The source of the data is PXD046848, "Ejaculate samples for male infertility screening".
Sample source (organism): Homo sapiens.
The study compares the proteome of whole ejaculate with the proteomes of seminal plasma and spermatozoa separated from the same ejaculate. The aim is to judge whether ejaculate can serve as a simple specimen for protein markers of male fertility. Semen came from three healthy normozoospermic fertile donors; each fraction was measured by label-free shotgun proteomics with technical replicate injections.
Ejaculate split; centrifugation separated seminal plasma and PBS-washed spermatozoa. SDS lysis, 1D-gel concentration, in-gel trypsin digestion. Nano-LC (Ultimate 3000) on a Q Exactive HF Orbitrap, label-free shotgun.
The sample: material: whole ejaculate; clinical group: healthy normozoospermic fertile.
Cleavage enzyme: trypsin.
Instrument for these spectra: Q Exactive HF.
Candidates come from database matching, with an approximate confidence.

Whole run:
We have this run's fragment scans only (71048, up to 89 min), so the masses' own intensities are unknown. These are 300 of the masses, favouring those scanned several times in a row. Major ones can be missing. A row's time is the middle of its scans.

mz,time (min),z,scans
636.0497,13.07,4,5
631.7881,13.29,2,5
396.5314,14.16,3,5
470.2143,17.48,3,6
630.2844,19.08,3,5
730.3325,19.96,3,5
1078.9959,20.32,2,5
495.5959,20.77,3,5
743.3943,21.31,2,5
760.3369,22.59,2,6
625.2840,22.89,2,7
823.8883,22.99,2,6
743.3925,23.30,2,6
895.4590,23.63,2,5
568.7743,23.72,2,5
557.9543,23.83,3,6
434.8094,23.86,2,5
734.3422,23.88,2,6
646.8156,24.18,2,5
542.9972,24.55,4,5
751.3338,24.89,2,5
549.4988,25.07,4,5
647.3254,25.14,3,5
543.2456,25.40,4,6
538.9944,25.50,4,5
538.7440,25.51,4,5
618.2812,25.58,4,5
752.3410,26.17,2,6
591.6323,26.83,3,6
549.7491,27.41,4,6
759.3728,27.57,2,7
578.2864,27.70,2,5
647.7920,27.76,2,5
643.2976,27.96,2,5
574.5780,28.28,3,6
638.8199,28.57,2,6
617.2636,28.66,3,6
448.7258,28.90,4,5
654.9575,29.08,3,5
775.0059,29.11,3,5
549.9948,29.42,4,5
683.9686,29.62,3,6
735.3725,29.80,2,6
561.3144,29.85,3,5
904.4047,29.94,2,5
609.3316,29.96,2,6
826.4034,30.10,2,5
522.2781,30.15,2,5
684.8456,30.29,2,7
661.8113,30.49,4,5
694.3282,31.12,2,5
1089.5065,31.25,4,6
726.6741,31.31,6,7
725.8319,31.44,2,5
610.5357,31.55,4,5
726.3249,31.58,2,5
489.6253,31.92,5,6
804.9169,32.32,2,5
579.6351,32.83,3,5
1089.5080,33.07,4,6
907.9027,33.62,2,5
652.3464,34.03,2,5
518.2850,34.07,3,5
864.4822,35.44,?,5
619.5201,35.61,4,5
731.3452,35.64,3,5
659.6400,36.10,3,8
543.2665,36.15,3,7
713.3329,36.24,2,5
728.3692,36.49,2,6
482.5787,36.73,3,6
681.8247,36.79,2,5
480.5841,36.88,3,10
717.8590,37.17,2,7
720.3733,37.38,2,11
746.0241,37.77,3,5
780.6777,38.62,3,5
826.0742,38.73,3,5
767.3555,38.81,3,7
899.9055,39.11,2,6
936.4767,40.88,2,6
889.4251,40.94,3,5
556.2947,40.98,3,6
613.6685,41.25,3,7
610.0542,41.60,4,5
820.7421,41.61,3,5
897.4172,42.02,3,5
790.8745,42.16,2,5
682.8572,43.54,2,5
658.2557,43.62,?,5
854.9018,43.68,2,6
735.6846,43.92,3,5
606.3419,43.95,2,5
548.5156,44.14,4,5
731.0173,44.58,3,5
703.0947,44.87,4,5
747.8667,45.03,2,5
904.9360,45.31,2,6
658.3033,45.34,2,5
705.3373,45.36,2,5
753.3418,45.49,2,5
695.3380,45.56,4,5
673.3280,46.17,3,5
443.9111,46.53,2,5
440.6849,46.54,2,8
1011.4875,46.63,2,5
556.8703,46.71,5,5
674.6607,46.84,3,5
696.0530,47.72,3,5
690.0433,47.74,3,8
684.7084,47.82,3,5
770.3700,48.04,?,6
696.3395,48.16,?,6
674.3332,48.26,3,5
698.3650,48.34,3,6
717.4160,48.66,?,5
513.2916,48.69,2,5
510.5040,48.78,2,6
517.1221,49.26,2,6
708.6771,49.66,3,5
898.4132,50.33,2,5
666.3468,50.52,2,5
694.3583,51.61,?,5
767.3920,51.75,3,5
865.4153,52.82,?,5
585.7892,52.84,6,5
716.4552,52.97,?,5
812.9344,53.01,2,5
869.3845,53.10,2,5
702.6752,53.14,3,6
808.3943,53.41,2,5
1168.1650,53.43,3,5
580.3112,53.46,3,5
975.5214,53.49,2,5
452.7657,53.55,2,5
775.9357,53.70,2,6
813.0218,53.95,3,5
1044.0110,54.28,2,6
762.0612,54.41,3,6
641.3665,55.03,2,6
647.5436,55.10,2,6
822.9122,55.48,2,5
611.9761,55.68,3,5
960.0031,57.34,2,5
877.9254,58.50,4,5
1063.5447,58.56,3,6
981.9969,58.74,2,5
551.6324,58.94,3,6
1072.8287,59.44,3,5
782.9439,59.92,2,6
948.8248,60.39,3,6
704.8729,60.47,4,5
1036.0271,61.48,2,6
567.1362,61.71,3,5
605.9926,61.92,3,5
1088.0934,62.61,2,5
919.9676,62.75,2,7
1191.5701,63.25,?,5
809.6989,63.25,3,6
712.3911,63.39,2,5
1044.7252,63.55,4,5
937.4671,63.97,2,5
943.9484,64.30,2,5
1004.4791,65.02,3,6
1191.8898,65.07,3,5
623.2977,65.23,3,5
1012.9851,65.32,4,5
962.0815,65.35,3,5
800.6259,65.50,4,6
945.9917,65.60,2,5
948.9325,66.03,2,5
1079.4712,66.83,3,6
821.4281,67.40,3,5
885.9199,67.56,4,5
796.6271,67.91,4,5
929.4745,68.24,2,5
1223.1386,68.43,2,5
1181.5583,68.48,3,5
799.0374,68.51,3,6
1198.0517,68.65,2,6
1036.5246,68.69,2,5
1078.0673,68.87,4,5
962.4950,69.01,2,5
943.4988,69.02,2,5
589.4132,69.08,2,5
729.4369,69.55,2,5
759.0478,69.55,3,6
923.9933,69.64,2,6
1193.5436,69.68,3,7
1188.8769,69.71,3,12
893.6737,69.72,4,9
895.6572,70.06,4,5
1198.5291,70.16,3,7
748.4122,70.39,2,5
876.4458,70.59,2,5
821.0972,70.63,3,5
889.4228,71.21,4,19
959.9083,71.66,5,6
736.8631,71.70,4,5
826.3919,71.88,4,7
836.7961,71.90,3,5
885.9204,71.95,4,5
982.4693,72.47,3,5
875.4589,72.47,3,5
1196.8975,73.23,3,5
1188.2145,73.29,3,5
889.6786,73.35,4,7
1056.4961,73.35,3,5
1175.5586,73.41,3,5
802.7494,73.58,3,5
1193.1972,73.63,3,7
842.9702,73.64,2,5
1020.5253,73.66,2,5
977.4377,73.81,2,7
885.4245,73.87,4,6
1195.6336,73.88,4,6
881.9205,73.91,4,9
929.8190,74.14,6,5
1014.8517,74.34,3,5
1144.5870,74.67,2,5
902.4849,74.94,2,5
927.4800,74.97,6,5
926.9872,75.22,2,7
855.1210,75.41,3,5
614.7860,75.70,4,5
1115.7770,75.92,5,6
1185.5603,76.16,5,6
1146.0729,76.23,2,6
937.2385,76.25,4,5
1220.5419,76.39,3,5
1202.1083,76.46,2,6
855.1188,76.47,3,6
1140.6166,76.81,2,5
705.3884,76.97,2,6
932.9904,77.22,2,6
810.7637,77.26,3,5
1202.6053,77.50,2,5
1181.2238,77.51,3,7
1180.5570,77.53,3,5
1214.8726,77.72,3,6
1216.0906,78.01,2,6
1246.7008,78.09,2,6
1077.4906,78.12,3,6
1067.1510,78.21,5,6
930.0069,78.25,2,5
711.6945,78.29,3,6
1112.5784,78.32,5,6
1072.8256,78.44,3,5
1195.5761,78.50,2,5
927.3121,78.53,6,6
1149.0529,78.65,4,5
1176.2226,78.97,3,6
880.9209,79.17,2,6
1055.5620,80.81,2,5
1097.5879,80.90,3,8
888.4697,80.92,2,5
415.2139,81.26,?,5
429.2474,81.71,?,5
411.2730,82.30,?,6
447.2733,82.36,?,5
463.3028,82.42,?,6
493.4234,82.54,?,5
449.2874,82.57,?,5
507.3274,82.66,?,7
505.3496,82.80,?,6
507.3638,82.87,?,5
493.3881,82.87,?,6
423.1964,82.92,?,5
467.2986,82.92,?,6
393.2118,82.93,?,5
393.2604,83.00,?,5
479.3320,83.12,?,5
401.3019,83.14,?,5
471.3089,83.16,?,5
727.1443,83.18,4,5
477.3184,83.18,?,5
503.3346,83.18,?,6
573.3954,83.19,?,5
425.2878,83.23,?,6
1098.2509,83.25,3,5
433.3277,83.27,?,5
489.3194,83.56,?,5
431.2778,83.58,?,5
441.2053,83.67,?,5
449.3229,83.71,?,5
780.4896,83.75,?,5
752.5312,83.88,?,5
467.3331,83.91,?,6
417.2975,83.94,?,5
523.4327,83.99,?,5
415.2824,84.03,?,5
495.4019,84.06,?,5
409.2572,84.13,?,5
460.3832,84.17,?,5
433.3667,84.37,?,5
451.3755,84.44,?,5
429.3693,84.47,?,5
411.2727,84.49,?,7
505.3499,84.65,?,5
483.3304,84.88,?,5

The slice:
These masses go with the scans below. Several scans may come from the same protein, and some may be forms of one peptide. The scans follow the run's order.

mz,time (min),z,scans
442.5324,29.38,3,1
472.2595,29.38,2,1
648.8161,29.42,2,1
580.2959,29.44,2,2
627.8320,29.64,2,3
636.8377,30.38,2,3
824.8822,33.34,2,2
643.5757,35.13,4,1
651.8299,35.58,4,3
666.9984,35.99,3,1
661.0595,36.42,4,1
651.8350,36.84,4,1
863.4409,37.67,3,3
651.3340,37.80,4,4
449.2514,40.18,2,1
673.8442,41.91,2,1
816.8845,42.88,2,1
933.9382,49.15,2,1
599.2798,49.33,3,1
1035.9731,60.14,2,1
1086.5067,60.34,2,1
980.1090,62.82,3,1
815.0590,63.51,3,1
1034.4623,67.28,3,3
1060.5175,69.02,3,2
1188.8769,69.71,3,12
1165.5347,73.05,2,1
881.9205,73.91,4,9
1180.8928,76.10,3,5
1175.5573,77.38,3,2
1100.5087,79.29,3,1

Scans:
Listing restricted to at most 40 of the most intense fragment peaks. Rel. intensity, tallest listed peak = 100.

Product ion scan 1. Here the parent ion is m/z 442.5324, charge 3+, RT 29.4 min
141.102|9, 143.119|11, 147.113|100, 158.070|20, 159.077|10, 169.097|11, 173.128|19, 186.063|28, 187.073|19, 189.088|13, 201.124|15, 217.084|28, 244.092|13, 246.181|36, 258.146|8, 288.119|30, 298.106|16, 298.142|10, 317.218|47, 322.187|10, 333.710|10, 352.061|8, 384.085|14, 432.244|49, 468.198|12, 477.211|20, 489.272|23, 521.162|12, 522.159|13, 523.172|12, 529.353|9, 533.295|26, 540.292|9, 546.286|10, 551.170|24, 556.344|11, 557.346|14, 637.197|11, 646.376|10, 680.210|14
Ion assignments:
- 147.113: y(1) +K
- 246.181: y(2) +V
- 317.218: y(3) +A
- 432.244: y(4) +D
- 533.295: y(5) +T
- 646.376: y(6) +L
- 201.124: b(2) +LS
- 551.170: b(5) +E(fe)PA
- 680.210: b(6) +E
- 258.146: y(5)-H2O^2+
- 173.128: a(2)
- 523.172: a(5)
- 141.102: int. PA-CO
- 159.077: int. DA-CO
- 169.097: int. PA
- 187.073: int. DA
- 189.088: int. TD-CO
- 217.084: int. TD
- 288.119: int. TDA
- 298.142: int. PAE
Peptide candidates: {"LSEPAELTDAVK with an iron(III) ion in place of three protons (+52.911 Da); the site is not settled": "good, 90%"}

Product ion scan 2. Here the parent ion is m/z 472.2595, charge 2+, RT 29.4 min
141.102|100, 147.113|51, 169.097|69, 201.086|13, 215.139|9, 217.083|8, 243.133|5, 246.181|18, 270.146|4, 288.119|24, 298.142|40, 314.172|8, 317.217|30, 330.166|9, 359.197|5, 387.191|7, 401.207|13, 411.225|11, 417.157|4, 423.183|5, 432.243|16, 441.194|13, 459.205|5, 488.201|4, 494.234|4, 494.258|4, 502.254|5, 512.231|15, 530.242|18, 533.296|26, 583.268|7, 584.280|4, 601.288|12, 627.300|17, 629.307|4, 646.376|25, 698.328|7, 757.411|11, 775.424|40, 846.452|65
Against scan 1, the neutral mass is about 382.07 Da lighter. Shared peaks include that scan's y(1), y(2), y(3), y(4), y(5) and y(6). Moved by the same mass: scan 1's b(5) to 169.097 (b(2) here), b(6) to 298.142 (b(3) here).
Ion assignments:
- 147.113: y(1) +K
- 246.181: y(2) +V
- 317.217: y(3) +A
- 432.243: y(4) +D
- 533.296: y(5) +T
- 646.376: y(6) +L
- 775.424: y(7) +E
- 846.452: y(8) +A
- 169.097: b(2) +PA
- 298.142: b(3) +E
- 411.225: b(4) +L
- 627.300: b(6) +TD
- 698.328: b(7) +A
- 757.411: y(7)-H2O
- 494.258: b(5)-H2O
- 141.102: a(2)
- 270.146: a(3)
- 201.086: int. AE
- 215.139: int. LT
- 217.083: int. TD
- 243.133: int. EL
- 288.119: int. TDA
- 314.172: int. AEL
- 330.166: int. LTD
- 459.205: int. ELTD
Peptide candidates: {"PAELTDAVK": "firm, 99%"}

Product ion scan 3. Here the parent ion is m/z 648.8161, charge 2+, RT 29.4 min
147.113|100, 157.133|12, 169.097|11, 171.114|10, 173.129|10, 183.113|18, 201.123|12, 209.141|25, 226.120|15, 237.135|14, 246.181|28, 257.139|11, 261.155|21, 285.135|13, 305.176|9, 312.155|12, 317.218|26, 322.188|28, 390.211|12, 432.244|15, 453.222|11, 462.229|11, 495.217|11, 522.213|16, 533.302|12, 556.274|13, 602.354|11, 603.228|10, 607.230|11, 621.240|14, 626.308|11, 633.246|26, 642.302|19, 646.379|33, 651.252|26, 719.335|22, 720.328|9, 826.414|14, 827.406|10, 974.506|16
Compared with scan 1, the neutral mass is about 28.96 Da lighter. The peaks in common include scan 1's b(2), y(1), y(2), y(3), y(4) and y(6). Moved by the same mass: that scan's b(6) to 651.252.
Ion assignments:
- 147.113: y(1) +K
- 246.181: y(2) +V
- 317.218: y(3) +A
- 432.244: y(4) +D
- 646.379: y(6) +LT
- 201.123: b(2) +LS
- 651.252: b(6)
- 183.113: b(2)-H2O
- 312.155: b(3)-H2O
- 633.246: b(6)-H2O
- 173.129: a(2)
- 169.097: int. PA
- 171.114: int. AV
Peptide candidates: {"LSEPAELTDAVK with an aluminium ion in place of three protons (+23.958 Da) (unlocalised)": "good, 90%"}

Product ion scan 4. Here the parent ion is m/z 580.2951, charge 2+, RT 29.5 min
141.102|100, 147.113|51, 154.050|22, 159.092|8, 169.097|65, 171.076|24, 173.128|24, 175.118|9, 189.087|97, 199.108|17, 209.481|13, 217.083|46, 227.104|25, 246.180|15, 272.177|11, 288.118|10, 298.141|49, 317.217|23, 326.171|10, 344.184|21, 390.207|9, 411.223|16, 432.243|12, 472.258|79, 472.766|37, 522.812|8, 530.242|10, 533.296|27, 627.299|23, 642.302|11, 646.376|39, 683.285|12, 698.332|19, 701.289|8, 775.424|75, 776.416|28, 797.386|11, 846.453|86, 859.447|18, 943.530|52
Compared with scan 2, this peptide measures about 216.07 Da heavier. Shared peaks include that scan's y(1), y(2), y(3), y(4), y(5), y(6), y(7) and y(8). Shifted by that mass: that scan's b(4) to 627.299 (b(6) here).
Ion assignments:
- 147.113: y(1) +K
- 246.180: y(2) +V
- 317.217: y(3) +A
- 432.243: y(4) +D
- 533.296: y(5) +T
- 646.376: y(6) +L
- 775.424: y(7) +E
- 846.453: y(8) +A
- 472.258: y(9)^2+ +P
- 217.083: b(2) +SE
- 627.299: b(6)
- 189.087: a(2)
- 141.102: int. PA-CO
- 169.097: int. PA
- 199.108: int. EP-CO
- 227.104: int. EP
- 288.118: int. TDA
- 298.141: int. EPA
- 326.171: int. ELT-H2O
- 344.184: int. ELT
- 411.223: int. PAEL
Peptide candidates: {"SEPAELTDAVK": "firm, 99%"}

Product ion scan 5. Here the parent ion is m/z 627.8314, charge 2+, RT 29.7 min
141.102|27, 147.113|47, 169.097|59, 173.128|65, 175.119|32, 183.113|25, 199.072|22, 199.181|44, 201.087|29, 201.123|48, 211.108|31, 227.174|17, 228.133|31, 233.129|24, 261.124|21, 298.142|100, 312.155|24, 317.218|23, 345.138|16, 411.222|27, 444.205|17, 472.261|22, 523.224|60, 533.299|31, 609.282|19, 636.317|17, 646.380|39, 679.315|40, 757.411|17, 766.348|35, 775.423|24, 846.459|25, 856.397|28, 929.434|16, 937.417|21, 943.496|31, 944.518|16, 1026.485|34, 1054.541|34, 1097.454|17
Against scan 3, this peptide measures about 41.97 Da lighter. The peaks in common include that scan's b(2), y(1), y(3) and y(6). Moved by the same mass: scan 3's b(6) to 609.282.
Ion assignments:
- 147.113: y(1) +K
- 317.218: y(3) +AV
- 533.299: y(5) +TD
- 646.380: y(6) +L
- 775.423: y(7) +E
- 846.459: y(8) +A
- 943.496: y(9) +P
- 472.261: y(9)^2+
- 1054.541: y(10) +E(-h2o)
- 201.123: b(2) +LS
- 312.155: b(3) +E(-h2o)
- 609.282: b(6) +PAE
- 757.411: y(7)-H2O
- 183.113: b(2)-H2O
- 173.128: a(2)
- 298.142: int. PAE
- 411.222: int. PAEL
Peptide candidates: {"LSE(-h2o)PAELTDAVK": "good, 90%"}

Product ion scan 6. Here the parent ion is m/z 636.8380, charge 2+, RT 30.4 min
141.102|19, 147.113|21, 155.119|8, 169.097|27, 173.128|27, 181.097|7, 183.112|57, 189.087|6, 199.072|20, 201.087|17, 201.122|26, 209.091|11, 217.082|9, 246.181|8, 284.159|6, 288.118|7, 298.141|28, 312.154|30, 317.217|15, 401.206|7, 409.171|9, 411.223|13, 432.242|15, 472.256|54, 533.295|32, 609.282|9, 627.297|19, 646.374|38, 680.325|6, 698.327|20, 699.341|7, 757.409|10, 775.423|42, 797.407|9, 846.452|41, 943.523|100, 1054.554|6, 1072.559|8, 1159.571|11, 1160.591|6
Compared with scan 5, the neutral mass is about 18.01 Da heavier. Recurring here: scan 5's b(2), y(1), y(3), y(5), y(6), y(7), y(8) and y(9)^2+. Shifted by that mass: that scan's b(6) to 627.297, y(10) to 1072.559.
Ion assignments:
- 147.113: y(1) +K
- 246.181: y(2) +V
- 317.217: y(3) +A
- 432.242: y(4) +D
- 533.295: y(5) +T
- 646.374: y(6) +L
- 775.423: y(7) +E
- 846.452: y(8) +A
- 472.256: y(9)^2+ +P
- 1072.559: y(10) +E
- 1159.571: y(11) +S
- 201.122: b(2) +LS
- 627.297: b(6)
- 757.409: y(7)-H2O
- 1054.554: y(10)-H2O
- 183.112: b(2)-H2O
- 312.154: b(3)-H2O
- 609.282: b(6)-H2O
- 173.128: a(2)
- 141.102: int. PA-CO
- 169.097: int. PA
- 189.087: int. SE-CO
- 199.072: int. SE-H2O
- 201.087: int. AE
- 217.082: int. SE
- 288.118: int. TDA
- 298.141: int. EPA
- 411.223: int. PAEL
Peptide candidates: {"LSEPAELTDAVK": "firm, 99%"}

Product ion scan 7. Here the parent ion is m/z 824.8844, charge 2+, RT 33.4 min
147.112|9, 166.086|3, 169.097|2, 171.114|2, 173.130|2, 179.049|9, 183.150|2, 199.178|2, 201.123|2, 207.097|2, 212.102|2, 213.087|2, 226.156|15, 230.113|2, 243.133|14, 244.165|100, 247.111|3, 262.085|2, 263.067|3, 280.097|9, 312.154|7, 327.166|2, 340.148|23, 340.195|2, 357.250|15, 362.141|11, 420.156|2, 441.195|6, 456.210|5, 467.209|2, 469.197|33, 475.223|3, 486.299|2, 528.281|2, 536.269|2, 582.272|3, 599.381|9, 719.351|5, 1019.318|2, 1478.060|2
Ion assignments:
- 179.049: y(1) +C(cam)
- 280.097: y(2) +T
- 247.111: b(2) +VM(ox)
- 362.141: b(3) +D
- 475.223: b(4) +L
- 262.085: y(2)-H2O
- 420.156: y(4)-H2O
Peptide candidates: {"VM(ox)DLPTQEPALGTTC(cam)": "good, 90%"}

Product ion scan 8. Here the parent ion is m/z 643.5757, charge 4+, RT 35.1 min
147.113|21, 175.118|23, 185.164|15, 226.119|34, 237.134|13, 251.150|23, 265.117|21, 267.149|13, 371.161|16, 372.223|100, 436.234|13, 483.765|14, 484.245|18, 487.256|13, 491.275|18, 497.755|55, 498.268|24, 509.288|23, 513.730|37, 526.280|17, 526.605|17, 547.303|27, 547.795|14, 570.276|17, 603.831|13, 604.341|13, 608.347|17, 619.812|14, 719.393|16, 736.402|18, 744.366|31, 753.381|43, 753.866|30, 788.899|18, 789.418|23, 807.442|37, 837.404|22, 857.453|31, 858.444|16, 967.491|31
Ion assignments:
- 147.113: y(1) +K
- 372.223: y(3) +PQ
- 509.288: y(4) +H
- 608.347: y(5) +V
- 736.402: y(6) +Q
- 807.442: y(7) +A
- 967.491: y(8) +C(cam)
- 484.245: y(8)^2+
- 526.605: y(14)^3+
- 744.366: b(6)
- 857.453: b(7) +L
- 497.755: b(8)^2+ +H
- 547.303: b(9)^2+ +V
- 603.831: b(10)^2+ +I
- 753.381: b(13)^2+ +SN(-nh3)D
- 491.275: y(4)-H2O
- 719.393: y(6)-NH3
- 226.119: int. PQ
- 237.134: int. HV
- 251.150: int. LH
Peptide candidates: {"KLQC(cam)VDLHVISN(-nh3)DVC(cam)AQVHPQK": "fair, 70%"}

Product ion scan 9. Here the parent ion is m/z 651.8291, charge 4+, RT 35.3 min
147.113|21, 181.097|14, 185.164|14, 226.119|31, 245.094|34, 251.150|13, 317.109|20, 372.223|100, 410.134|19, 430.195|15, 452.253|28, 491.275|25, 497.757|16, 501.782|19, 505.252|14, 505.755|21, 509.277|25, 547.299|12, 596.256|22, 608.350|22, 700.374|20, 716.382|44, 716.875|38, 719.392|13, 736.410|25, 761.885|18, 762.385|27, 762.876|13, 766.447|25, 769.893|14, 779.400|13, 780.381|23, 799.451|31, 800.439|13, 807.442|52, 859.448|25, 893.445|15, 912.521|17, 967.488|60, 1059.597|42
Ion assignments:
- 147.113: y(1) +K
- 372.223: y(3) +PQ
- 509.277: y(4) +H
- 608.350: y(5) +V
- 736.410: y(6) +Q
- 807.442: y(7) +A
- 967.488: y(8) +C(cam)
- 505.755: b(8)^2+
- 769.893: b(13)^2+
- 491.275: y(4)-H2O
- 719.392: y(6)-NH3
- 317.109: int. SND
- 430.195: int. ISND
Peptide candidates: {"KLQC(cam)VDLH(ox)VISNDVC(cam)AQVHPQK": "speculative, 25%"}

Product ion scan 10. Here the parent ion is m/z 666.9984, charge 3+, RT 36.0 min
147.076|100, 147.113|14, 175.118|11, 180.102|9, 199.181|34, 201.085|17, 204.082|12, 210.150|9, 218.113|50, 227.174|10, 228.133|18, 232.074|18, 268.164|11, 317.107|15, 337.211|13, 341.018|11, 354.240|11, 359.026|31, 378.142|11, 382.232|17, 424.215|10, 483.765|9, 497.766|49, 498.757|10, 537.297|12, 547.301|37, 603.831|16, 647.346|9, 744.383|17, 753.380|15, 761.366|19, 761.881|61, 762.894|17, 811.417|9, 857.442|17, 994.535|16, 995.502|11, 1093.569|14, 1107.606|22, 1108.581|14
Ion assignments:
- 147.076: y(1) +Q
- 218.113: y(2) +A
- 378.142: y(3) +C(cam)
- 744.383: b(6)
- 857.442: b(7) +L
- 497.766: b(8)^2+ +H
- 1093.569: b(9) +V
- 547.301: b(9)^2+
- 603.831: b(10)^2+ +I
- 647.346: b(11)^2+ +S
- 761.881: b(13)^2+ +ND
- 811.417: b(14)^2+ +V
- 201.085: y(2)-NH3
- 753.380: b(13)-NH3^2+
- 232.074: int. C(cam)A
- 317.107: int. SND
Peptide candidates: {"KLQC(cam)VDLHVISNDVC(cam)AQ": "firm, 99%"}

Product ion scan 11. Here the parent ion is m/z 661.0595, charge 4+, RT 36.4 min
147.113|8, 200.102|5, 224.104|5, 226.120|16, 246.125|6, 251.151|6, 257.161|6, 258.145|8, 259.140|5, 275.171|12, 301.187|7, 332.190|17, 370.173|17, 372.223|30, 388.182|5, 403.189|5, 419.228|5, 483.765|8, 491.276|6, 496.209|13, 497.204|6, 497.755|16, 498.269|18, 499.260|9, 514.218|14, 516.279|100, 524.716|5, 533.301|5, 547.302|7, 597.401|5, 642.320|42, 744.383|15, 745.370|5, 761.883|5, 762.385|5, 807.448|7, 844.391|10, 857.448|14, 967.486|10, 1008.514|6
Ion assignments:
- 147.113: y(1) +K
- 275.171: y(2) +Q
- 372.223: y(3) +P
- 807.448: y(7)
- 967.486: y(8) +C(cam)
- 744.383: b(6)
- 857.448: b(7) +L
- 497.755: b(8)^2+ +H
- 547.302: b(9)^2+ +V
- 257.161: y(2)-H2O
- 258.145: y(2)-NH3
- 491.276: y(4)-H2O
Peptide candidates: {"KLQC(cam)VDLHVISNDVC(cam)AQVHPQK, carrying an iron(III) ion in place of three protons (+52.911 Da) at an undetermined site": "tentative, 40%"}

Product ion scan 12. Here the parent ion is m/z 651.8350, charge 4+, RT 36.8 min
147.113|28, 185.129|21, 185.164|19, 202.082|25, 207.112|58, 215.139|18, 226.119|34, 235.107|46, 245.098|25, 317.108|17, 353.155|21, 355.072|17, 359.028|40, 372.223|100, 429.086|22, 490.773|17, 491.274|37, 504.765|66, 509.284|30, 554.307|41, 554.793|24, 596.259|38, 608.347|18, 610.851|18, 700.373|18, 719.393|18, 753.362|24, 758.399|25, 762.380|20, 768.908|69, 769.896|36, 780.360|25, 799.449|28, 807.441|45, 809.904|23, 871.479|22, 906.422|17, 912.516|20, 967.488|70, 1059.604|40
Ion assignments:
- 147.113: y(1) +K
- 372.223: y(3) +PQ
- 509.284: y(4) +H
- 608.347: y(5) +V
- 807.441: y(7) +AQ
- 967.488: y(8) +C(cam)
- 769.896: b(13)^2+
- 491.274: y(4)-H2O
- 719.393: y(6)-NH3
- 317.108: int. SND
Peptide candidates: {"KLQC(cam)VDLH(ox)VISNDVC(cam)AQVHPQK": "speculative, 30%"}

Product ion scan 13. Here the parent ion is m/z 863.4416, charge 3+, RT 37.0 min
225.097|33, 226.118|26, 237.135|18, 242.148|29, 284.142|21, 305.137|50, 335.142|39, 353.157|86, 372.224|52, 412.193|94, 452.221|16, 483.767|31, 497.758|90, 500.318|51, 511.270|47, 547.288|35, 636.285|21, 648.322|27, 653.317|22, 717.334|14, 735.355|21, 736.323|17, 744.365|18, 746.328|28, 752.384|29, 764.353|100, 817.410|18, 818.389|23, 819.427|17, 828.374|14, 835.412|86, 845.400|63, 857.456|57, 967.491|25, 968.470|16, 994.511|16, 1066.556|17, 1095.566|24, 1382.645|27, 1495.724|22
Against scan 10, this peptide measures about 589.33 Da heavier. Recurring here: scan 10's b(7), b(8)^2+ and b(9)^2+. Moved by the same mass: scan 10's y(3) to 967.491 (y(8) here).
Ion assignments:
- 372.224: y(3) +PQK
- 967.491: y(8)
- 1066.556: y(9) +V
- 648.322: y(11)^2+ +ND
- 1382.645: y(12) +S
- 1495.724: y(13) +I
- 744.365: b(6)
- 857.456: b(7) +L
- 994.511: b(8) +H
- 497.758: b(8)^2+
- 547.288: b(9)^2+ +V
Peptide candidates: {"KLQC(cam)VDLHVISNDVC(cam)AQVHPQK": "good, 90%"}

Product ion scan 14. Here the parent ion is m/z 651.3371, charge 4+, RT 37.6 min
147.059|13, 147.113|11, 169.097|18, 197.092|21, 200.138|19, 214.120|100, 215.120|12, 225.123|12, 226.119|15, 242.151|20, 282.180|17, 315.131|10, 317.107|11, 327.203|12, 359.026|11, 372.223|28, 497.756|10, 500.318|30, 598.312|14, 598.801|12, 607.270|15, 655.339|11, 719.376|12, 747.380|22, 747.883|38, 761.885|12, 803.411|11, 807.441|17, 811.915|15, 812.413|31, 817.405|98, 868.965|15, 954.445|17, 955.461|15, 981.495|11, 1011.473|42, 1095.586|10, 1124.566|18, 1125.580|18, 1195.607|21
Ion assignments:
- 147.113: y(1) +K
- 372.223: y(3) +PQ
- 807.441: y(7)
- 981.495: y(8) +C(pam)
- 1195.607: y(10) +DV
- 497.756: b(8)^2+
- 761.885: b(13)^2+
- 719.376: y(6)-NH3
Peptide candidates: {"KLQC(cam)VDLHVISNDVC(pam)AQVHPQK": "tentative, 40%"}

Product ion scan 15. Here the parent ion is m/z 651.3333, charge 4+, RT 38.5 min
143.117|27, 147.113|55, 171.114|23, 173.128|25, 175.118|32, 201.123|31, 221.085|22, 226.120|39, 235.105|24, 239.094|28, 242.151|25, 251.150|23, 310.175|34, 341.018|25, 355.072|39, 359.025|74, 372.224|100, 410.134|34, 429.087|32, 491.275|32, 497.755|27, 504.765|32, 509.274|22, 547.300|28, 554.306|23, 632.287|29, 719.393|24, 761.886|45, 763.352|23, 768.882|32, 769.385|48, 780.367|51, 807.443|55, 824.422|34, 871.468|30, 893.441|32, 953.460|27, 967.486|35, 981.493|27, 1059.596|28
Ion assignments:
- 147.113: y(1) +K
- 372.224: y(3) +PQ
- 509.274: y(4) +H
- 807.443: y(7) +AQV
- 967.486: y(8) +C(cam)
- 871.468: b(7)
- 504.765: b(8)^2+ +H
- 554.306: b(9)^2+ +V
- 768.882: b(13)^2+
- 491.275: y(4)-H2O
- 719.393: y(6)-NH3
- 769.385: b(13)^2+ M+1
Peptide candidates: {"K(me)LQC(cam)VDLHVISNDVC(cam)AQVHPQK": "speculative, 30%", "KLQC(cam)VD(me)LHVISNDVC(cam)AQVHPQK": "speculative, 10%"}

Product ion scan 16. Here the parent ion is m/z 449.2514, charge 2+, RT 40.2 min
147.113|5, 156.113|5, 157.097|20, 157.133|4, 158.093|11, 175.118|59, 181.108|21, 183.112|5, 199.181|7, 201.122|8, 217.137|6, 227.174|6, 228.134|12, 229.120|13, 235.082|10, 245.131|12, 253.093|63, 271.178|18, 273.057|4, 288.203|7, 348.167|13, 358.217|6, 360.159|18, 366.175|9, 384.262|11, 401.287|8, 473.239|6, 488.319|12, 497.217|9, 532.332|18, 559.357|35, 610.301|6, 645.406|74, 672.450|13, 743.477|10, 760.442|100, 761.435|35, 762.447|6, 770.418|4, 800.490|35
Ion assignments:
- 175.118: y(1) +R
- 288.203: y(2) +L
- 401.287: y(3) +L
- 532.332: y(4) +M
- 645.406: y(5) +L
- 760.442: y(6) +D
- 253.093: b(2) +HD
- 366.175: b(3) +L
- 497.217: b(4) +M
- 610.301: b(5) +L
- 158.093: y(1)-NH3
- 271.178: y(2)-NH3
- 384.262: y(3)-NH3
- 235.082: b(2)-H2O
- 348.167: b(3)-H2O
- 199.181: int. LL-CO
- 201.122: int. DL-CO
- 217.137: int. LM-CO
- 227.174: int. LL
- 229.120: int. DL
- 245.131: int. LM
- 358.217: int. LML
- 360.159: int. DLM
- 473.239: int. DLML
Peptide candidates: {"HDLMLLR": "firm, 99%"}

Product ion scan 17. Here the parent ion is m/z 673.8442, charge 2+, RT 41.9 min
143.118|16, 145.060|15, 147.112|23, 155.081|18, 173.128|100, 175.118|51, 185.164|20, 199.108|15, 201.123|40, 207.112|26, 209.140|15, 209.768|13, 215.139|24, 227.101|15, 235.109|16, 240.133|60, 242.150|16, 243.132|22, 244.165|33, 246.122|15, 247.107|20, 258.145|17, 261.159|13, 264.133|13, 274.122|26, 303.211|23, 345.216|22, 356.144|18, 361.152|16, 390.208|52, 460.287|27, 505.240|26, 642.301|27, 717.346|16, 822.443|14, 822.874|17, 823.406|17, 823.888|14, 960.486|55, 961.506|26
Ion assignments:
- 147.112: y(1) +K
- 244.165: y(2) +P
- 345.216: y(3) +T
- 960.486: y(8)
- 145.060: b(2) +GS
- 258.145: b(3) +I
- 240.133: b(3)-H2O
- 356.144: int. EPE
- 717.346: int. PEEFLT
Peptide candidates: {"GSIEPEEFLTPK": "firm, 99%"}

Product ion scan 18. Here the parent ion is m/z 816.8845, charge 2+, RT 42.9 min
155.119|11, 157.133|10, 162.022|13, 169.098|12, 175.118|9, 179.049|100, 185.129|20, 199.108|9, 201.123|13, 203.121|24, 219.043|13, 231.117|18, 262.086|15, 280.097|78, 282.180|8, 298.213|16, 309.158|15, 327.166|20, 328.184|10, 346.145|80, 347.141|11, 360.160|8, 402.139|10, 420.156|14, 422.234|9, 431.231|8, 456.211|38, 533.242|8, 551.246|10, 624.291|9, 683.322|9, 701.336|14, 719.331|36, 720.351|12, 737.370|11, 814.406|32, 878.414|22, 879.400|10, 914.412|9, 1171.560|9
Relative to scan 7, the neutral mass is about 16.00 Da lighter. Shared peaks include scan 7's y(1) and y(2). Shifted by that mass: that scan's b(2) to 231.117, b(3) to 346.145.
Ion assignments:
- 179.049: y(1) +C(cam)
- 280.097: y(2) +T
- 551.246: y(5) +LGT
- 719.331: y(7) +PA
- 231.117: b(2) +VM
- 346.145: b(3) +D
- 914.412: b(8)
- 262.086: y(2)-H2O
- 420.156: y(4)-H2O
- 533.242: y(5)-H2O
- 701.336: y(7)-H2O
- 203.121: a(2)
- 157.133: int. AL-CO
- 169.098: int. PA
- 185.129: int. AL
- 199.108: int. PT
- 282.180: int. PAL
- 309.158: int. PTQ-H2O
- 327.166: int. PTQ
- 360.160: int. MDL
- 456.211: int. PTQE
Peptide candidates: {"VMDLPTQEPALGTTC(cam)": "good, 90%"}

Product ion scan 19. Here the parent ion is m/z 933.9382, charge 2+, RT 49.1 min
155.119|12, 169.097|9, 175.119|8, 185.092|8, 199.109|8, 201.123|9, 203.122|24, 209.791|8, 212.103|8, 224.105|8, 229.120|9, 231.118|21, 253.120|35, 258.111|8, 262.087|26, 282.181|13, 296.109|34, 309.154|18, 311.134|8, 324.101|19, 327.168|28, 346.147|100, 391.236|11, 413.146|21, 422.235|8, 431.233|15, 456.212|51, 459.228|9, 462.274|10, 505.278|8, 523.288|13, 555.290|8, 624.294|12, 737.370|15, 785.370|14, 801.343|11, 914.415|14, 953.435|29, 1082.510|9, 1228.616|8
Against scan 18, this peptide measures about 234.11 Da heavier. The peaks in common include that scan's b(2), b(3) and b(8). Moved by the same mass: that scan's y(1) to 413.146 (y(3) here), y(7) to 953.435 (y(9) here).
Ion assignments:
- 253.120: y(2) +YA
- 413.146: y(3) +C(cam)
- 953.435: y(9)
- 231.118: b(2) +VM
- 346.147: b(3) +D
- 459.228: b(4) +L
- 914.415: b(8)
- 1082.510: b(10) +PA
- 203.122: a(2)
- 431.233: a(4)
- 282.181: int. PAL
- 309.154: int. PTQ-H2O
- 327.168: int. PTQ
- 624.294: int. PTQEPA
Peptide candidates: {"VMDLPTQEPALGTTC(cam)YA": "good, 90%"}

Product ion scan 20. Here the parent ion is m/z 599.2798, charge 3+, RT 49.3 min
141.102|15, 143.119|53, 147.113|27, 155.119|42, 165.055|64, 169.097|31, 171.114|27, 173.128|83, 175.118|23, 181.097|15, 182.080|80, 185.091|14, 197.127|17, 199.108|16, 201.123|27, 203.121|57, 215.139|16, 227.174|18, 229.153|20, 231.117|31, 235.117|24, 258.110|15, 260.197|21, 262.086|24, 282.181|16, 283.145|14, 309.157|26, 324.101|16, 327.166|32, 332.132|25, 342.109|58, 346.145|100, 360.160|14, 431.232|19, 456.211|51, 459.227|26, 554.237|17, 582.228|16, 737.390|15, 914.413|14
Against scan 19, this peptide measures about 71.04 Da lighter. Recurring here: scan 19's b(2), b(3), b(4) and b(8). Shifted by that mass: scan 19's y(2) to 182.080 (y(1) here), y(3) to 342.109 (y(2) here).
Ion assignments:
- 182.080: y(1) +Y
- 342.109: y(2) +C(cam)
- 231.117: b(2) +VM
- 346.145: b(3) +D
- 459.227: b(4) +L
- 914.413: b(8)
- 324.101: y(2)-H2O
- 203.121: a(2)
- 431.232: a(4)
- 282.181: int. PAL
- 309.157: int. PTQ-H2O
- 327.166: int. PTQ
- 360.160: int. MDL
- 456.211: int. PTQE
Peptide candidates: {"VMDLPTQEPALGTTC(cam)Y": "good, 90%"}

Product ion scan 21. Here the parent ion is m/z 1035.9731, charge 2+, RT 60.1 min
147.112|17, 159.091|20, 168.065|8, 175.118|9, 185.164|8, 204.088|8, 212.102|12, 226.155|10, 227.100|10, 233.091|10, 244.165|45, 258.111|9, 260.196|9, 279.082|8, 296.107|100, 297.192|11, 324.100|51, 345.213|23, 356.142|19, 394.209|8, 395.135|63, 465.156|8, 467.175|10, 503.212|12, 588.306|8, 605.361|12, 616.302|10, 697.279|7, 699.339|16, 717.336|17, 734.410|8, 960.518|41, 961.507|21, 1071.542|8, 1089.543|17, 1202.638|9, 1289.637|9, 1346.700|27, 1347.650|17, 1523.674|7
Against scan 17, this peptide measures about 724.26 Da heavier. The peaks in common include that scan's y(1), y(2) and y(3).
Ion assignments:
- 147.112: y(1) +K
- 244.165: y(2) +P
- 345.213: y(3) +T
- 605.361: y(5) +FL
- 734.410: y(6) +E
- 960.518: y(8) +PE
- 1089.543: y(9) +E
- 1202.638: y(10) +I
- 1289.637: y(11) +S
- 1346.700: y(12) +G
- 324.100: b(2) +C(cam)Y
- 395.135: b(3) +A
- 226.155: y(2)-H2O
- 1071.542: y(9)-H2O
- 296.107: a(2)
- 227.100: int. EP
- 356.142: int. EPE
- 503.212: int. PEEF
- 159.091: imm. W
Peptide candidates: {"C(cam)YASGWGSIEPEEFLTPK": "firm, 99%"}

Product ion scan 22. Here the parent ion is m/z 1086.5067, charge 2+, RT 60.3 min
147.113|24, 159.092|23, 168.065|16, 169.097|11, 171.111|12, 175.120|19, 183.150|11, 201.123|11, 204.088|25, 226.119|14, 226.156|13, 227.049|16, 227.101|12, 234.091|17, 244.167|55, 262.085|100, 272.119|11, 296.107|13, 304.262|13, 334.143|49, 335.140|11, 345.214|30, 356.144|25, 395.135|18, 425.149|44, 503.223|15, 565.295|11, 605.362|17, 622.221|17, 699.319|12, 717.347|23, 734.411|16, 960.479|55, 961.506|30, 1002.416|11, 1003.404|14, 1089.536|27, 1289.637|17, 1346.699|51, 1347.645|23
Compared with scan 21, the neutral mass is about 101.07 Da heavier. The peaks in common include that scan's y(1), y(2), y(3), y(5), y(6), y(9), y(11) and y(12).
Ion assignments:
- 147.113: y(1) +K
- 244.167: y(2) +P
- 345.214: y(3) +T
- 605.362: y(5) +FL
- 734.411: y(6) +E
- 1089.536: y(9) +EPE
- 1289.637: y(11) +SI
- 1346.699: y(12) +G
- 262.085: b(2) +TC(cam)
- 425.149: b(3) +Y
- 226.156: y(2)-H2O
- 622.221: b(6)-H2O
- 234.091: a(2)
- 201.123: int. SI
- 227.101: int. EP
- 356.144: int. EPE
- 395.135: int. C(cam)YA
- 717.347: int. PEEFLT
- 159.092: imm. W
Peptide candidates: {"TC(cam)YASGWGSIEPEEFLTPK": "firm, 99%"}

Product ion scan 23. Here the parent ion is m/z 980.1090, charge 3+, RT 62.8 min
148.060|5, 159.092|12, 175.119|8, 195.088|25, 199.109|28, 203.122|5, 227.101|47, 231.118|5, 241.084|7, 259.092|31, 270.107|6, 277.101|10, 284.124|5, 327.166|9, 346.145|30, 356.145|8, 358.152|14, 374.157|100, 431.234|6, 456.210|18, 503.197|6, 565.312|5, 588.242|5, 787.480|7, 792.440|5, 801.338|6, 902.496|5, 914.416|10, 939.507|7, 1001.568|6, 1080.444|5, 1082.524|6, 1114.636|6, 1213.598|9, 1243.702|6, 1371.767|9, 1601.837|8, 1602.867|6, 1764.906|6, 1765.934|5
Against scan 19, the neutral mass is about 1071.44 Da heavier. Recurring here: scan 19's b(2), b(3), b(8) and b(10).
Ion assignments:
- 148.060: y(1) +E
- 277.101: y(2) +E
- 374.157: y(3) +P
- 503.197: y(4) +E
- 231.118: b(2) +VM
- 346.145: b(3) +D
- 914.416: b(8)
- 1082.524: b(10) +PA
- 259.092: y(2)-H2O
- 356.145: y(3)-H2O
- 203.122: a(2)
- 199.109: int. PT
- 227.101: int. EP
- 327.166: int. PTQ
- 456.210: int. PTQE
- 159.092: imm. W
Peptide candidates: {"VMDLPTQEPALGTTC(cam)YASGWGSIEPEE": "good, 90%"}

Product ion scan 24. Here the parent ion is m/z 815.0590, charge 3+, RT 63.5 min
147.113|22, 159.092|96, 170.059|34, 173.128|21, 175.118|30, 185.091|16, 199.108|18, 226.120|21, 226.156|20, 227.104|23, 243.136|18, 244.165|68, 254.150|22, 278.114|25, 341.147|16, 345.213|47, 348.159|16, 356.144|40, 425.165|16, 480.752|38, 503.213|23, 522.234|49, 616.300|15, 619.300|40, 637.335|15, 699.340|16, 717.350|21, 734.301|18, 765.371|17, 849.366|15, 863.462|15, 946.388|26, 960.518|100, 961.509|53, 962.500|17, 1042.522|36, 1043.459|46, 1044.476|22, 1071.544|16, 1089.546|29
Compared with scan 22, the neutral mass is about 271.16 Da heavier. The peaks in common include scan 22's y(1), y(2), y(3) and y(9).
Ion assignments:
- 147.113: y(1) +K
- 244.165: y(2) +P
- 345.213: y(3) +T
- 480.752: y(8)^2+
- 1089.546: y(9) +E
- 226.156: y(2)-H2O
- 1071.544: y(9)-H2O
- 254.150: b(3)-H2O
- 356.144: int. EPE
- 503.213: int. PEEF
- 616.300: int. PEEFL
- 159.092: imm. W
Peptide candidates: {"LGTTC(cam)YASGWGSIEPEEFLTPK": "good, 90%"}

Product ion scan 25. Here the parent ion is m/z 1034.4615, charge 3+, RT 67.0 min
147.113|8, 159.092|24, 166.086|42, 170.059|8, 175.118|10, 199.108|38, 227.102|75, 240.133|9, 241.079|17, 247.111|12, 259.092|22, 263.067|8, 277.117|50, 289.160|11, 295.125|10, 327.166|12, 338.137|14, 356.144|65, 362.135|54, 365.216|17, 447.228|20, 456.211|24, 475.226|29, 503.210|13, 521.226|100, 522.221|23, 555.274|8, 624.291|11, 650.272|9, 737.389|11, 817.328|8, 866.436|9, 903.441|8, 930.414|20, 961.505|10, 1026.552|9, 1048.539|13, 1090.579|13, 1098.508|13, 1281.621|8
Against scan 7, the neutral mass is about 1452.61 Da heavier. Shared peaks include that scan's b(2), b(3) and b(4).
Ion assignments:
- 166.086: y(1) +F
- 295.125: y(2) +E
- 521.226: y(4) +PE
- 650.272: y(5) +E
- 247.111: b(2) +VM(ox)
- 362.135: b(3) +D
- 475.226: b(4) +L
- 930.414: b(8)
- 1098.508: b(10) +PA
- 277.117: y(2)-H2O
- 503.210: y(4)-H2O
- 447.228: a(4)
- 199.108: int. PT
- 227.102: int. EP
- 259.092: int. EE
- 263.067: int. M(ox)D
- 327.166: int. PTQ
- 338.137: int. EPE-H2O
- 356.144: int. EPE
- 456.211: int. PTQE
- 159.092: imm. W
Peptide candidates: {"VM(ox)DLPTQEPALGTTC(cam)YASGWGSIEPEEF": "good, 90%"}

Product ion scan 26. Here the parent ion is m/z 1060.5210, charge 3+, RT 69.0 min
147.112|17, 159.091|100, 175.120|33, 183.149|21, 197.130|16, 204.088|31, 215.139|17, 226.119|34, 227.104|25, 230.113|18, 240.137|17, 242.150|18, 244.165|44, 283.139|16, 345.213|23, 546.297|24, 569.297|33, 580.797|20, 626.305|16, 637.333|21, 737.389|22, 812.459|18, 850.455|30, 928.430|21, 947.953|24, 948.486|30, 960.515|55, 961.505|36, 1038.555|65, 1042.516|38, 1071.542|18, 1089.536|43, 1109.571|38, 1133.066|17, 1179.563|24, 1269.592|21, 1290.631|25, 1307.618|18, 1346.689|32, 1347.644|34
Compared with scan 24, the neutral mass is about 736.39 Da heavier. The peaks in common include scan 24's y(1), y(2), y(3) and y(9).
Ion assignments:
- 147.112: y(1) +K
- 244.165: y(2) +P
- 345.213: y(3) +T
- 960.515: y(8)
- 1089.536: y(9) +E
- 1346.689: y(12) +GSI
- 569.297: b(5)
- 737.389: b(7) +PA
- 850.455: b(8) +L
- 1109.571: b(11) +GTT
- 1269.592: b(12) +C(cam)
- 1071.542: y(9)-H2O
- 183.149: a(2)
- 197.130: int. LT-H2O
- 215.139: int. LT
- 227.104: int. EP
- 230.113: int. TQ
- 242.150: int. ALG
- 159.091: imm. W
Peptide candidates: {"LPTQEPALGTTC(cam)YASGWGSIEPEEFLTPK": "good, 90%"}

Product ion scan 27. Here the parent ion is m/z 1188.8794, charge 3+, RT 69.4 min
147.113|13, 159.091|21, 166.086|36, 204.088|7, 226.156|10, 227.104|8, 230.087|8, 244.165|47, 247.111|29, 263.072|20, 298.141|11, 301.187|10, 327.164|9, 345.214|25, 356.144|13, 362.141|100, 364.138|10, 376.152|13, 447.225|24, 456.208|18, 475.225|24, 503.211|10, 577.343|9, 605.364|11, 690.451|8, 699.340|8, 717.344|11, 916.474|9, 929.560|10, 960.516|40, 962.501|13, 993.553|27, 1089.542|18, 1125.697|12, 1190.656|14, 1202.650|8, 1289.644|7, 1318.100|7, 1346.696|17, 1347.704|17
Ion assignments:
- 147.113: y(1) +K
- 244.165: y(2) +P
- 345.214: y(3) +T
- 605.364: y(5) +FL
- 960.516: y(8) +PEE
- 1089.542: y(9) +E
- 1202.650: y(10) +I
- 1289.644: y(11) +S
- 1346.696: y(12) +G
- 247.111: b(2) +VM(ox)
- 362.141: b(3) +D
- 475.225: b(4) +L
- 226.156: y(2)-H2O
- 298.141: b(3)-CH4SO
- 447.225: a(4)
- 227.104: int. EP
- 263.072: int. M(ox)D
- 327.164: int. PTQ
- 356.144: int. EPE
- 376.152: int. M(ox)DL
- 503.211: int. PEEF
- 717.344: int. PEEFLT
- 159.091: imm. W
- 1347.704: y(12) M+1
Peptide candidates: {"VM(ox)DLPTQEPALGTTC(cam)YASGWGSIEPEEFLTPK with an aluminium ion in place of three protons (+23.958 Da); the site is not settled": "tentative, 40%"}

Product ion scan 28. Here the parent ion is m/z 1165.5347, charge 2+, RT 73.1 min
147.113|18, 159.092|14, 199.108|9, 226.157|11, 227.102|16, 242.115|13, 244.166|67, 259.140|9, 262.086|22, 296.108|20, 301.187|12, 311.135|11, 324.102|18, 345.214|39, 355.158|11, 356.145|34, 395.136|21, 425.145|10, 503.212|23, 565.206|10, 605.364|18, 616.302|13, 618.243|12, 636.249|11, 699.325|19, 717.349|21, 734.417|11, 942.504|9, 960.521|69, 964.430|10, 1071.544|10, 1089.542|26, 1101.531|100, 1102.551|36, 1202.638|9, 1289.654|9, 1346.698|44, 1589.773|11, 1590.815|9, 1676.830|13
Against scan 24, this peptide measures about 113.10 Da lighter. Shared peaks include that scan's y(1), y(2), y(3) and y(9).
Ion assignments:
- 147.113: y(1) +K
- 244.166: y(2) +P
- 345.214: y(3) +T
- 605.364: y(5) +FL
- 734.417: y(6) +E
- 960.521: y(8) +PE
- 1089.542: y(9) +E
- 1202.638: y(10) +I
- 1289.654: y(11) +S
- 1346.698: y(12) +G
- 1589.773: y(14) +GW
- 1676.830: y(15) +S
- 226.157: y(2)-H2O
- 942.504: y(8)-H2O
- 1071.544: y(9)-H2O
- 242.115: b(3)-H2O
- 565.206: b(5)-H2O
- 636.249: b(6)-H2O
- 199.108: int. TP
- 227.102: int. EP
- 262.086: int. TC(cam)
- 296.108: int. C(cam)Y-CO
- 324.102: int. C(cam)Y
- 356.145: int. EPE
- 503.212: int. PEEF
- 616.302: int. PEEFL
- 717.349: int. PEEFLT
- 159.092: imm. W
Peptide candidates: {"GTTC(cam)YASGWGSIEPEEFLTPK": "firm, 99%"}

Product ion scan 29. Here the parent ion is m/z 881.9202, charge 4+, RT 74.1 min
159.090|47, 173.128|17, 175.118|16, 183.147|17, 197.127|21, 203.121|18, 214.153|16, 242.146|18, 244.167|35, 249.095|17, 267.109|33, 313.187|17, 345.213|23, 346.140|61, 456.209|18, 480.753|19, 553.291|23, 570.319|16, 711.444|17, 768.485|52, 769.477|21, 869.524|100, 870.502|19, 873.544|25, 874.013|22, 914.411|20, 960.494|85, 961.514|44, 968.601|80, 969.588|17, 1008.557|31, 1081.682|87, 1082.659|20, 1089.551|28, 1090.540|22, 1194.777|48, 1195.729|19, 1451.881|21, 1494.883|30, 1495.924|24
Compared with scan 26, this peptide measures about 345.11 Da heavier. Shared peaks include scan 26's y(2), y(3), y(8) and y(9). Moved by the same mass: that scan's b(5) to 914.411 (b(8) here).
Ion assignments:
- 244.167: y(2) +PK
- 345.213: y(3) +T
- 960.494: y(8)
- 480.753: y(8)^2+
- 1089.551: y(9) +E
- 346.140: b(3) +VMD
- 914.411: b(8)
- 203.121: a(2)
- 242.146: int. ALG
- 456.209: int. PTQE
- 159.090: imm. W
Peptide candidates: {"VMDLPTQEPALGTTC(cam)YASGWGSIEPEEFLTPK": "tentative, 60%"}

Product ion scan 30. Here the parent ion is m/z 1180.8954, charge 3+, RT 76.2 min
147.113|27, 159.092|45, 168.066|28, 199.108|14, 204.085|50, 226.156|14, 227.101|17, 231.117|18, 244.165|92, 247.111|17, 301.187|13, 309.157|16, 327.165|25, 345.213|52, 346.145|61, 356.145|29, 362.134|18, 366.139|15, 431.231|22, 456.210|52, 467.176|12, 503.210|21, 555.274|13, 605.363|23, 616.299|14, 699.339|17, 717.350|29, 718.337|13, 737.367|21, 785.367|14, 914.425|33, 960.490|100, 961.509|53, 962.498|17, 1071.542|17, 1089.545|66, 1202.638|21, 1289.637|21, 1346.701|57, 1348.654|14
Against scan 26, this peptide measures about 361.12 Da heavier. Shared peaks include scan 26's y(1), y(2), y(3), y(9) and y(12).
Ion assignments:
- 147.113: y(1) +K
- 244.165: y(2) +P
- 345.213: y(3) +T
- 605.363: y(5) +FL
- 960.490: y(8) +PEE
- 1089.545: y(9) +E
- 1202.638: y(10) +I
- 1289.637: y(11) +S
- 1346.701: y(12) +G
- 247.111: b(2) +VM(ox)
- 362.134: b(3) +D
- 226.156: y(2)-H2O
- 1071.542: y(9)-H2O
- 199.108: int. PT
- 227.101: int. EP
- 309.157: int. PTQ-H2O
- 327.165: int. PTQ
- 356.145: int. EPE
- 456.210: int. PTQE
- 503.210: int. PEEF
- 616.299: int. PEEFL
- 159.092: imm. W
Peptide candidates: {"VM(ox)DLPTQEPALGTTC(cam)YASGWGSIEPEEFLTPK": "fair, 70%", "VMDLPTQEPALGTTC(cam)YASGW(ox)GSIEPEEFLTPK": "speculative, 20%"}

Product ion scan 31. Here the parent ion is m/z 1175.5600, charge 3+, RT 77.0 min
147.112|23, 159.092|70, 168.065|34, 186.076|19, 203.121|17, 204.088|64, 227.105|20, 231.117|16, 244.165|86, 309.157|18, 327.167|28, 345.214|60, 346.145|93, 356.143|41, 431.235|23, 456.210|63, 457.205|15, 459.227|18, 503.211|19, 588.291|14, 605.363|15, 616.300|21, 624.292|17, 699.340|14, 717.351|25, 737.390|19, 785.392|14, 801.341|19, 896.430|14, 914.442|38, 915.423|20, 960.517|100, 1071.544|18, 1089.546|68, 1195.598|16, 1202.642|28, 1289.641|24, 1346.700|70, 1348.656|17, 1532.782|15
Against scan 26, the neutral mass is about 345.12 Da heavier. The peaks in common include that scan's y(1), y(2), y(3), y(8), y(9) and y(12). Shifted by that mass: that scan's b(8) to 1195.598 (b(11) here).
Ion assignments:
- 147.112: y(1) +K
- 244.165: y(2) +P
- 345.214: y(3) +T
- 605.363: y(5) +FL
- 960.517: y(8) +PEE
- 1089.546: y(9) +E
- 1202.642: y(10) +I
- 1289.641: y(11) +S
- 1346.700: y(12) +G
- 1532.782: y(13) +W
- 231.117: b(2) +VM
- 346.145: b(3) +D
- 459.227: b(4) +L
- 785.392: b(7) +PTQ
- 914.442: b(8) +E
- 1195.598: b(11) +PAL
- 1071.544: y(9)-H2O
- 896.430: b(8)-H2O
- 203.121: a(2)
- 431.235: a(4)
- 227.105: int. EP
- 309.157: int. PTQ-H2O
- 327.167: int. PTQ
- 356.143: int. EPE
- 456.210: int. PTQE
- 503.211: int. PEEF
- 616.300: int. PEEFL
- 717.351: int. PEEFLT
- 159.092: imm. W
Peptide candidates: {"VMDLPTQEPALGTTC(cam)YASGWGSIEPEEFLTPK": "firm, 99%"}

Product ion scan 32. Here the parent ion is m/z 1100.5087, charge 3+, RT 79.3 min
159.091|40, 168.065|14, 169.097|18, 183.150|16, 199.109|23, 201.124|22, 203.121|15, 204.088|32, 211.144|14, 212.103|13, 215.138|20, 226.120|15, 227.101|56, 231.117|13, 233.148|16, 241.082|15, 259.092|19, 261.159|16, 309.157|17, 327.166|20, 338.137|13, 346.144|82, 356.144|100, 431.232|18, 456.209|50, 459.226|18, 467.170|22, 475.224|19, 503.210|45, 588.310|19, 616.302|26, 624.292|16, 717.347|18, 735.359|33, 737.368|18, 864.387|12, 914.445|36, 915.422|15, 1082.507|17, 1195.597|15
Relative to scan 31, this peptide measures about 225.15 Da lighter. Recurring here: that scan's b(2), b(3), b(4), b(8) and b(11). Shifted by that mass: scan 31's y(8) to 735.359 (y(6) here), y(9) to 864.387 (y(7) here).
Ion assignments:
- 233.148: y(2) +LT
- 735.359: y(6)
- 864.387: y(7) +E
- 231.117: b(2) +VM
- 346.144: b(3) +D
- 459.226: b(4) +L
- 914.445: b(8)
- 1082.507: b(10) +PA
- 1195.597: b(11) +L
- 215.138: y(2)-H2O
- 717.347: y(6)-H2O
- 203.121: a(2)
- 431.232: a(4)
- 309.157: int. PTQ-H2O
- 327.166: int. PTQ
- 338.137: int. EPE-H2O
- 356.144: int. EPE
- 456.209: int. PTQE
- 503.210: int. PEEF
- 159.091: imm. W
Peptide candidates: {"VMDLPTQEPALGTTC(cam)YASGWGSIEPEEFLT": "good, 90%"}

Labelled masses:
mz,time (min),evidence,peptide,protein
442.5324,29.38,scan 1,"LSEPAELTDAVK, carrying an iron(III) ion in place of three protons (+52.911 Da) at an undetermined site",KLK3
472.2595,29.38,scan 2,PAELTDAVK,KLK3
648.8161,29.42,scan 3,LSEPAELTDAVK with an aluminium ion in place of three protons (+23.958 Da) (unlocalised),KLK3
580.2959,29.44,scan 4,SEPAELTDAVK,KLK3
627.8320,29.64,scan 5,LSE(-h2o)PAELTDAVK,KLK3
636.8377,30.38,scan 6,LSEPAELTDAVK,KLK3
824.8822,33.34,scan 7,VM(ox)DLPTQEPALGTTC(cam),KLK3
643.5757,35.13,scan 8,KLQC(cam)VDLHVISN(-nh3)DVC(cam)AQVHPQK (uncertain),"KLK3, if the peptide is right"
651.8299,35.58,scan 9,KLQC(cam)VDLH(ox)VISNDVC(cam)AQVHPQK (only a guess),"KLK3, if the peptide is right"
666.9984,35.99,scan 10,KLQC(cam)VDLHVISNDVC(cam)AQ,KLK3
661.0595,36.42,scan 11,"KLQC(cam)VDLHVISNDVC(cam)AQVHPQK and an iron(III) ion in place of three protons (+52.911 Da), position not fixed by the fragments (only a guess)","KLK3, if the peptide is right"
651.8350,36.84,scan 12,KLQC(cam)VDLH(ox)VISNDVC(cam)AQVHPQK (only a guess),"KLK3, if the peptide is right"
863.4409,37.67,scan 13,KLQC(cam)VDLHVISNDVC(cam)AQVHPQK,KLK3
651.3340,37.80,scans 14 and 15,KLQC(cam)VDLHVISNDVC(pam)AQVHPQK (only a guess),"KLK3, if the peptide is right"
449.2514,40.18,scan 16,HDLMLLR,KLK3 (or a close relative)
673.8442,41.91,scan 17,GSIEPEEFLTPK,KLK3
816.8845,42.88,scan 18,VMDLPTQEPALGTTC(cam),KLK3
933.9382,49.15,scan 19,VMDLPTQEPALGTTC(cam)YA,KLK3
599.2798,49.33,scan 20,VMDLPTQEPALGTTC(cam)Y,KLK3
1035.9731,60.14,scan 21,C(cam)YASGWGSIEPEEFLTPK,KLK3
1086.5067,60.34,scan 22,TC(cam)YASGWGSIEPEEFLTPK,KLK3
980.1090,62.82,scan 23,VMDLPTQEPALGTTC(cam)YASGWGSIEPEE,KLK3
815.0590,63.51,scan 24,LGTTC(cam)YASGWGSIEPEEFLTPK,KLK3
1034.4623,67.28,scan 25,VM(ox)DLPTQEPALGTTC(cam)YASGWGSIEPEEF,KLK3
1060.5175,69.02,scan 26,LPTQEPALGTTC(cam)YASGWGSIEPEEFLTPK,KLK3
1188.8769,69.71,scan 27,VM(ox)DLPTQEPALGTTC(cam)YASGWGSIEPEEFLTPK + an aluminium ion in place of three protons (+23.958 Da) (site open) (only a guess),"KLK3, if the peptide is right"
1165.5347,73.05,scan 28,GTTC(cam)YASGWGSIEPEEFLTPK,KLK3
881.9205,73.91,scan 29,VMDLPTQEPALGTTC(cam)YASGWGSIEPEEFLTPK (uncertain),"KLK3, if the peptide is right"
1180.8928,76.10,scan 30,VM(ox)DLPTQEPALGTTC(cam)YASGWGSIEPEEFLTPK (site uncertain),KLK3
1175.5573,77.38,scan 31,VMDLPTQEPALGTTC(cam)YASGWGSIEPEEFLTPK,KLK3
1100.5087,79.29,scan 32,VMDLPTQEPALGTTC(cam)YASGWGSIEPEEFLT,KLK3

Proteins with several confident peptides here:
- Scans 1, 2, 3, 4, 5, 6, 7, 10, 13, 16, 17, 18, 19, 20, 21, 22, 23, 24, 25, 26, 28, 30, 31 and 32: 19 peptides of Prostate-specific antigen (KLK3, P07288). These scans cover residues 119-191 of its 261 residues. 1 of the peptides could also come from a close relative. Scans 8, 9, 11, 12, 14, 15, 27 and 29 may belong here too.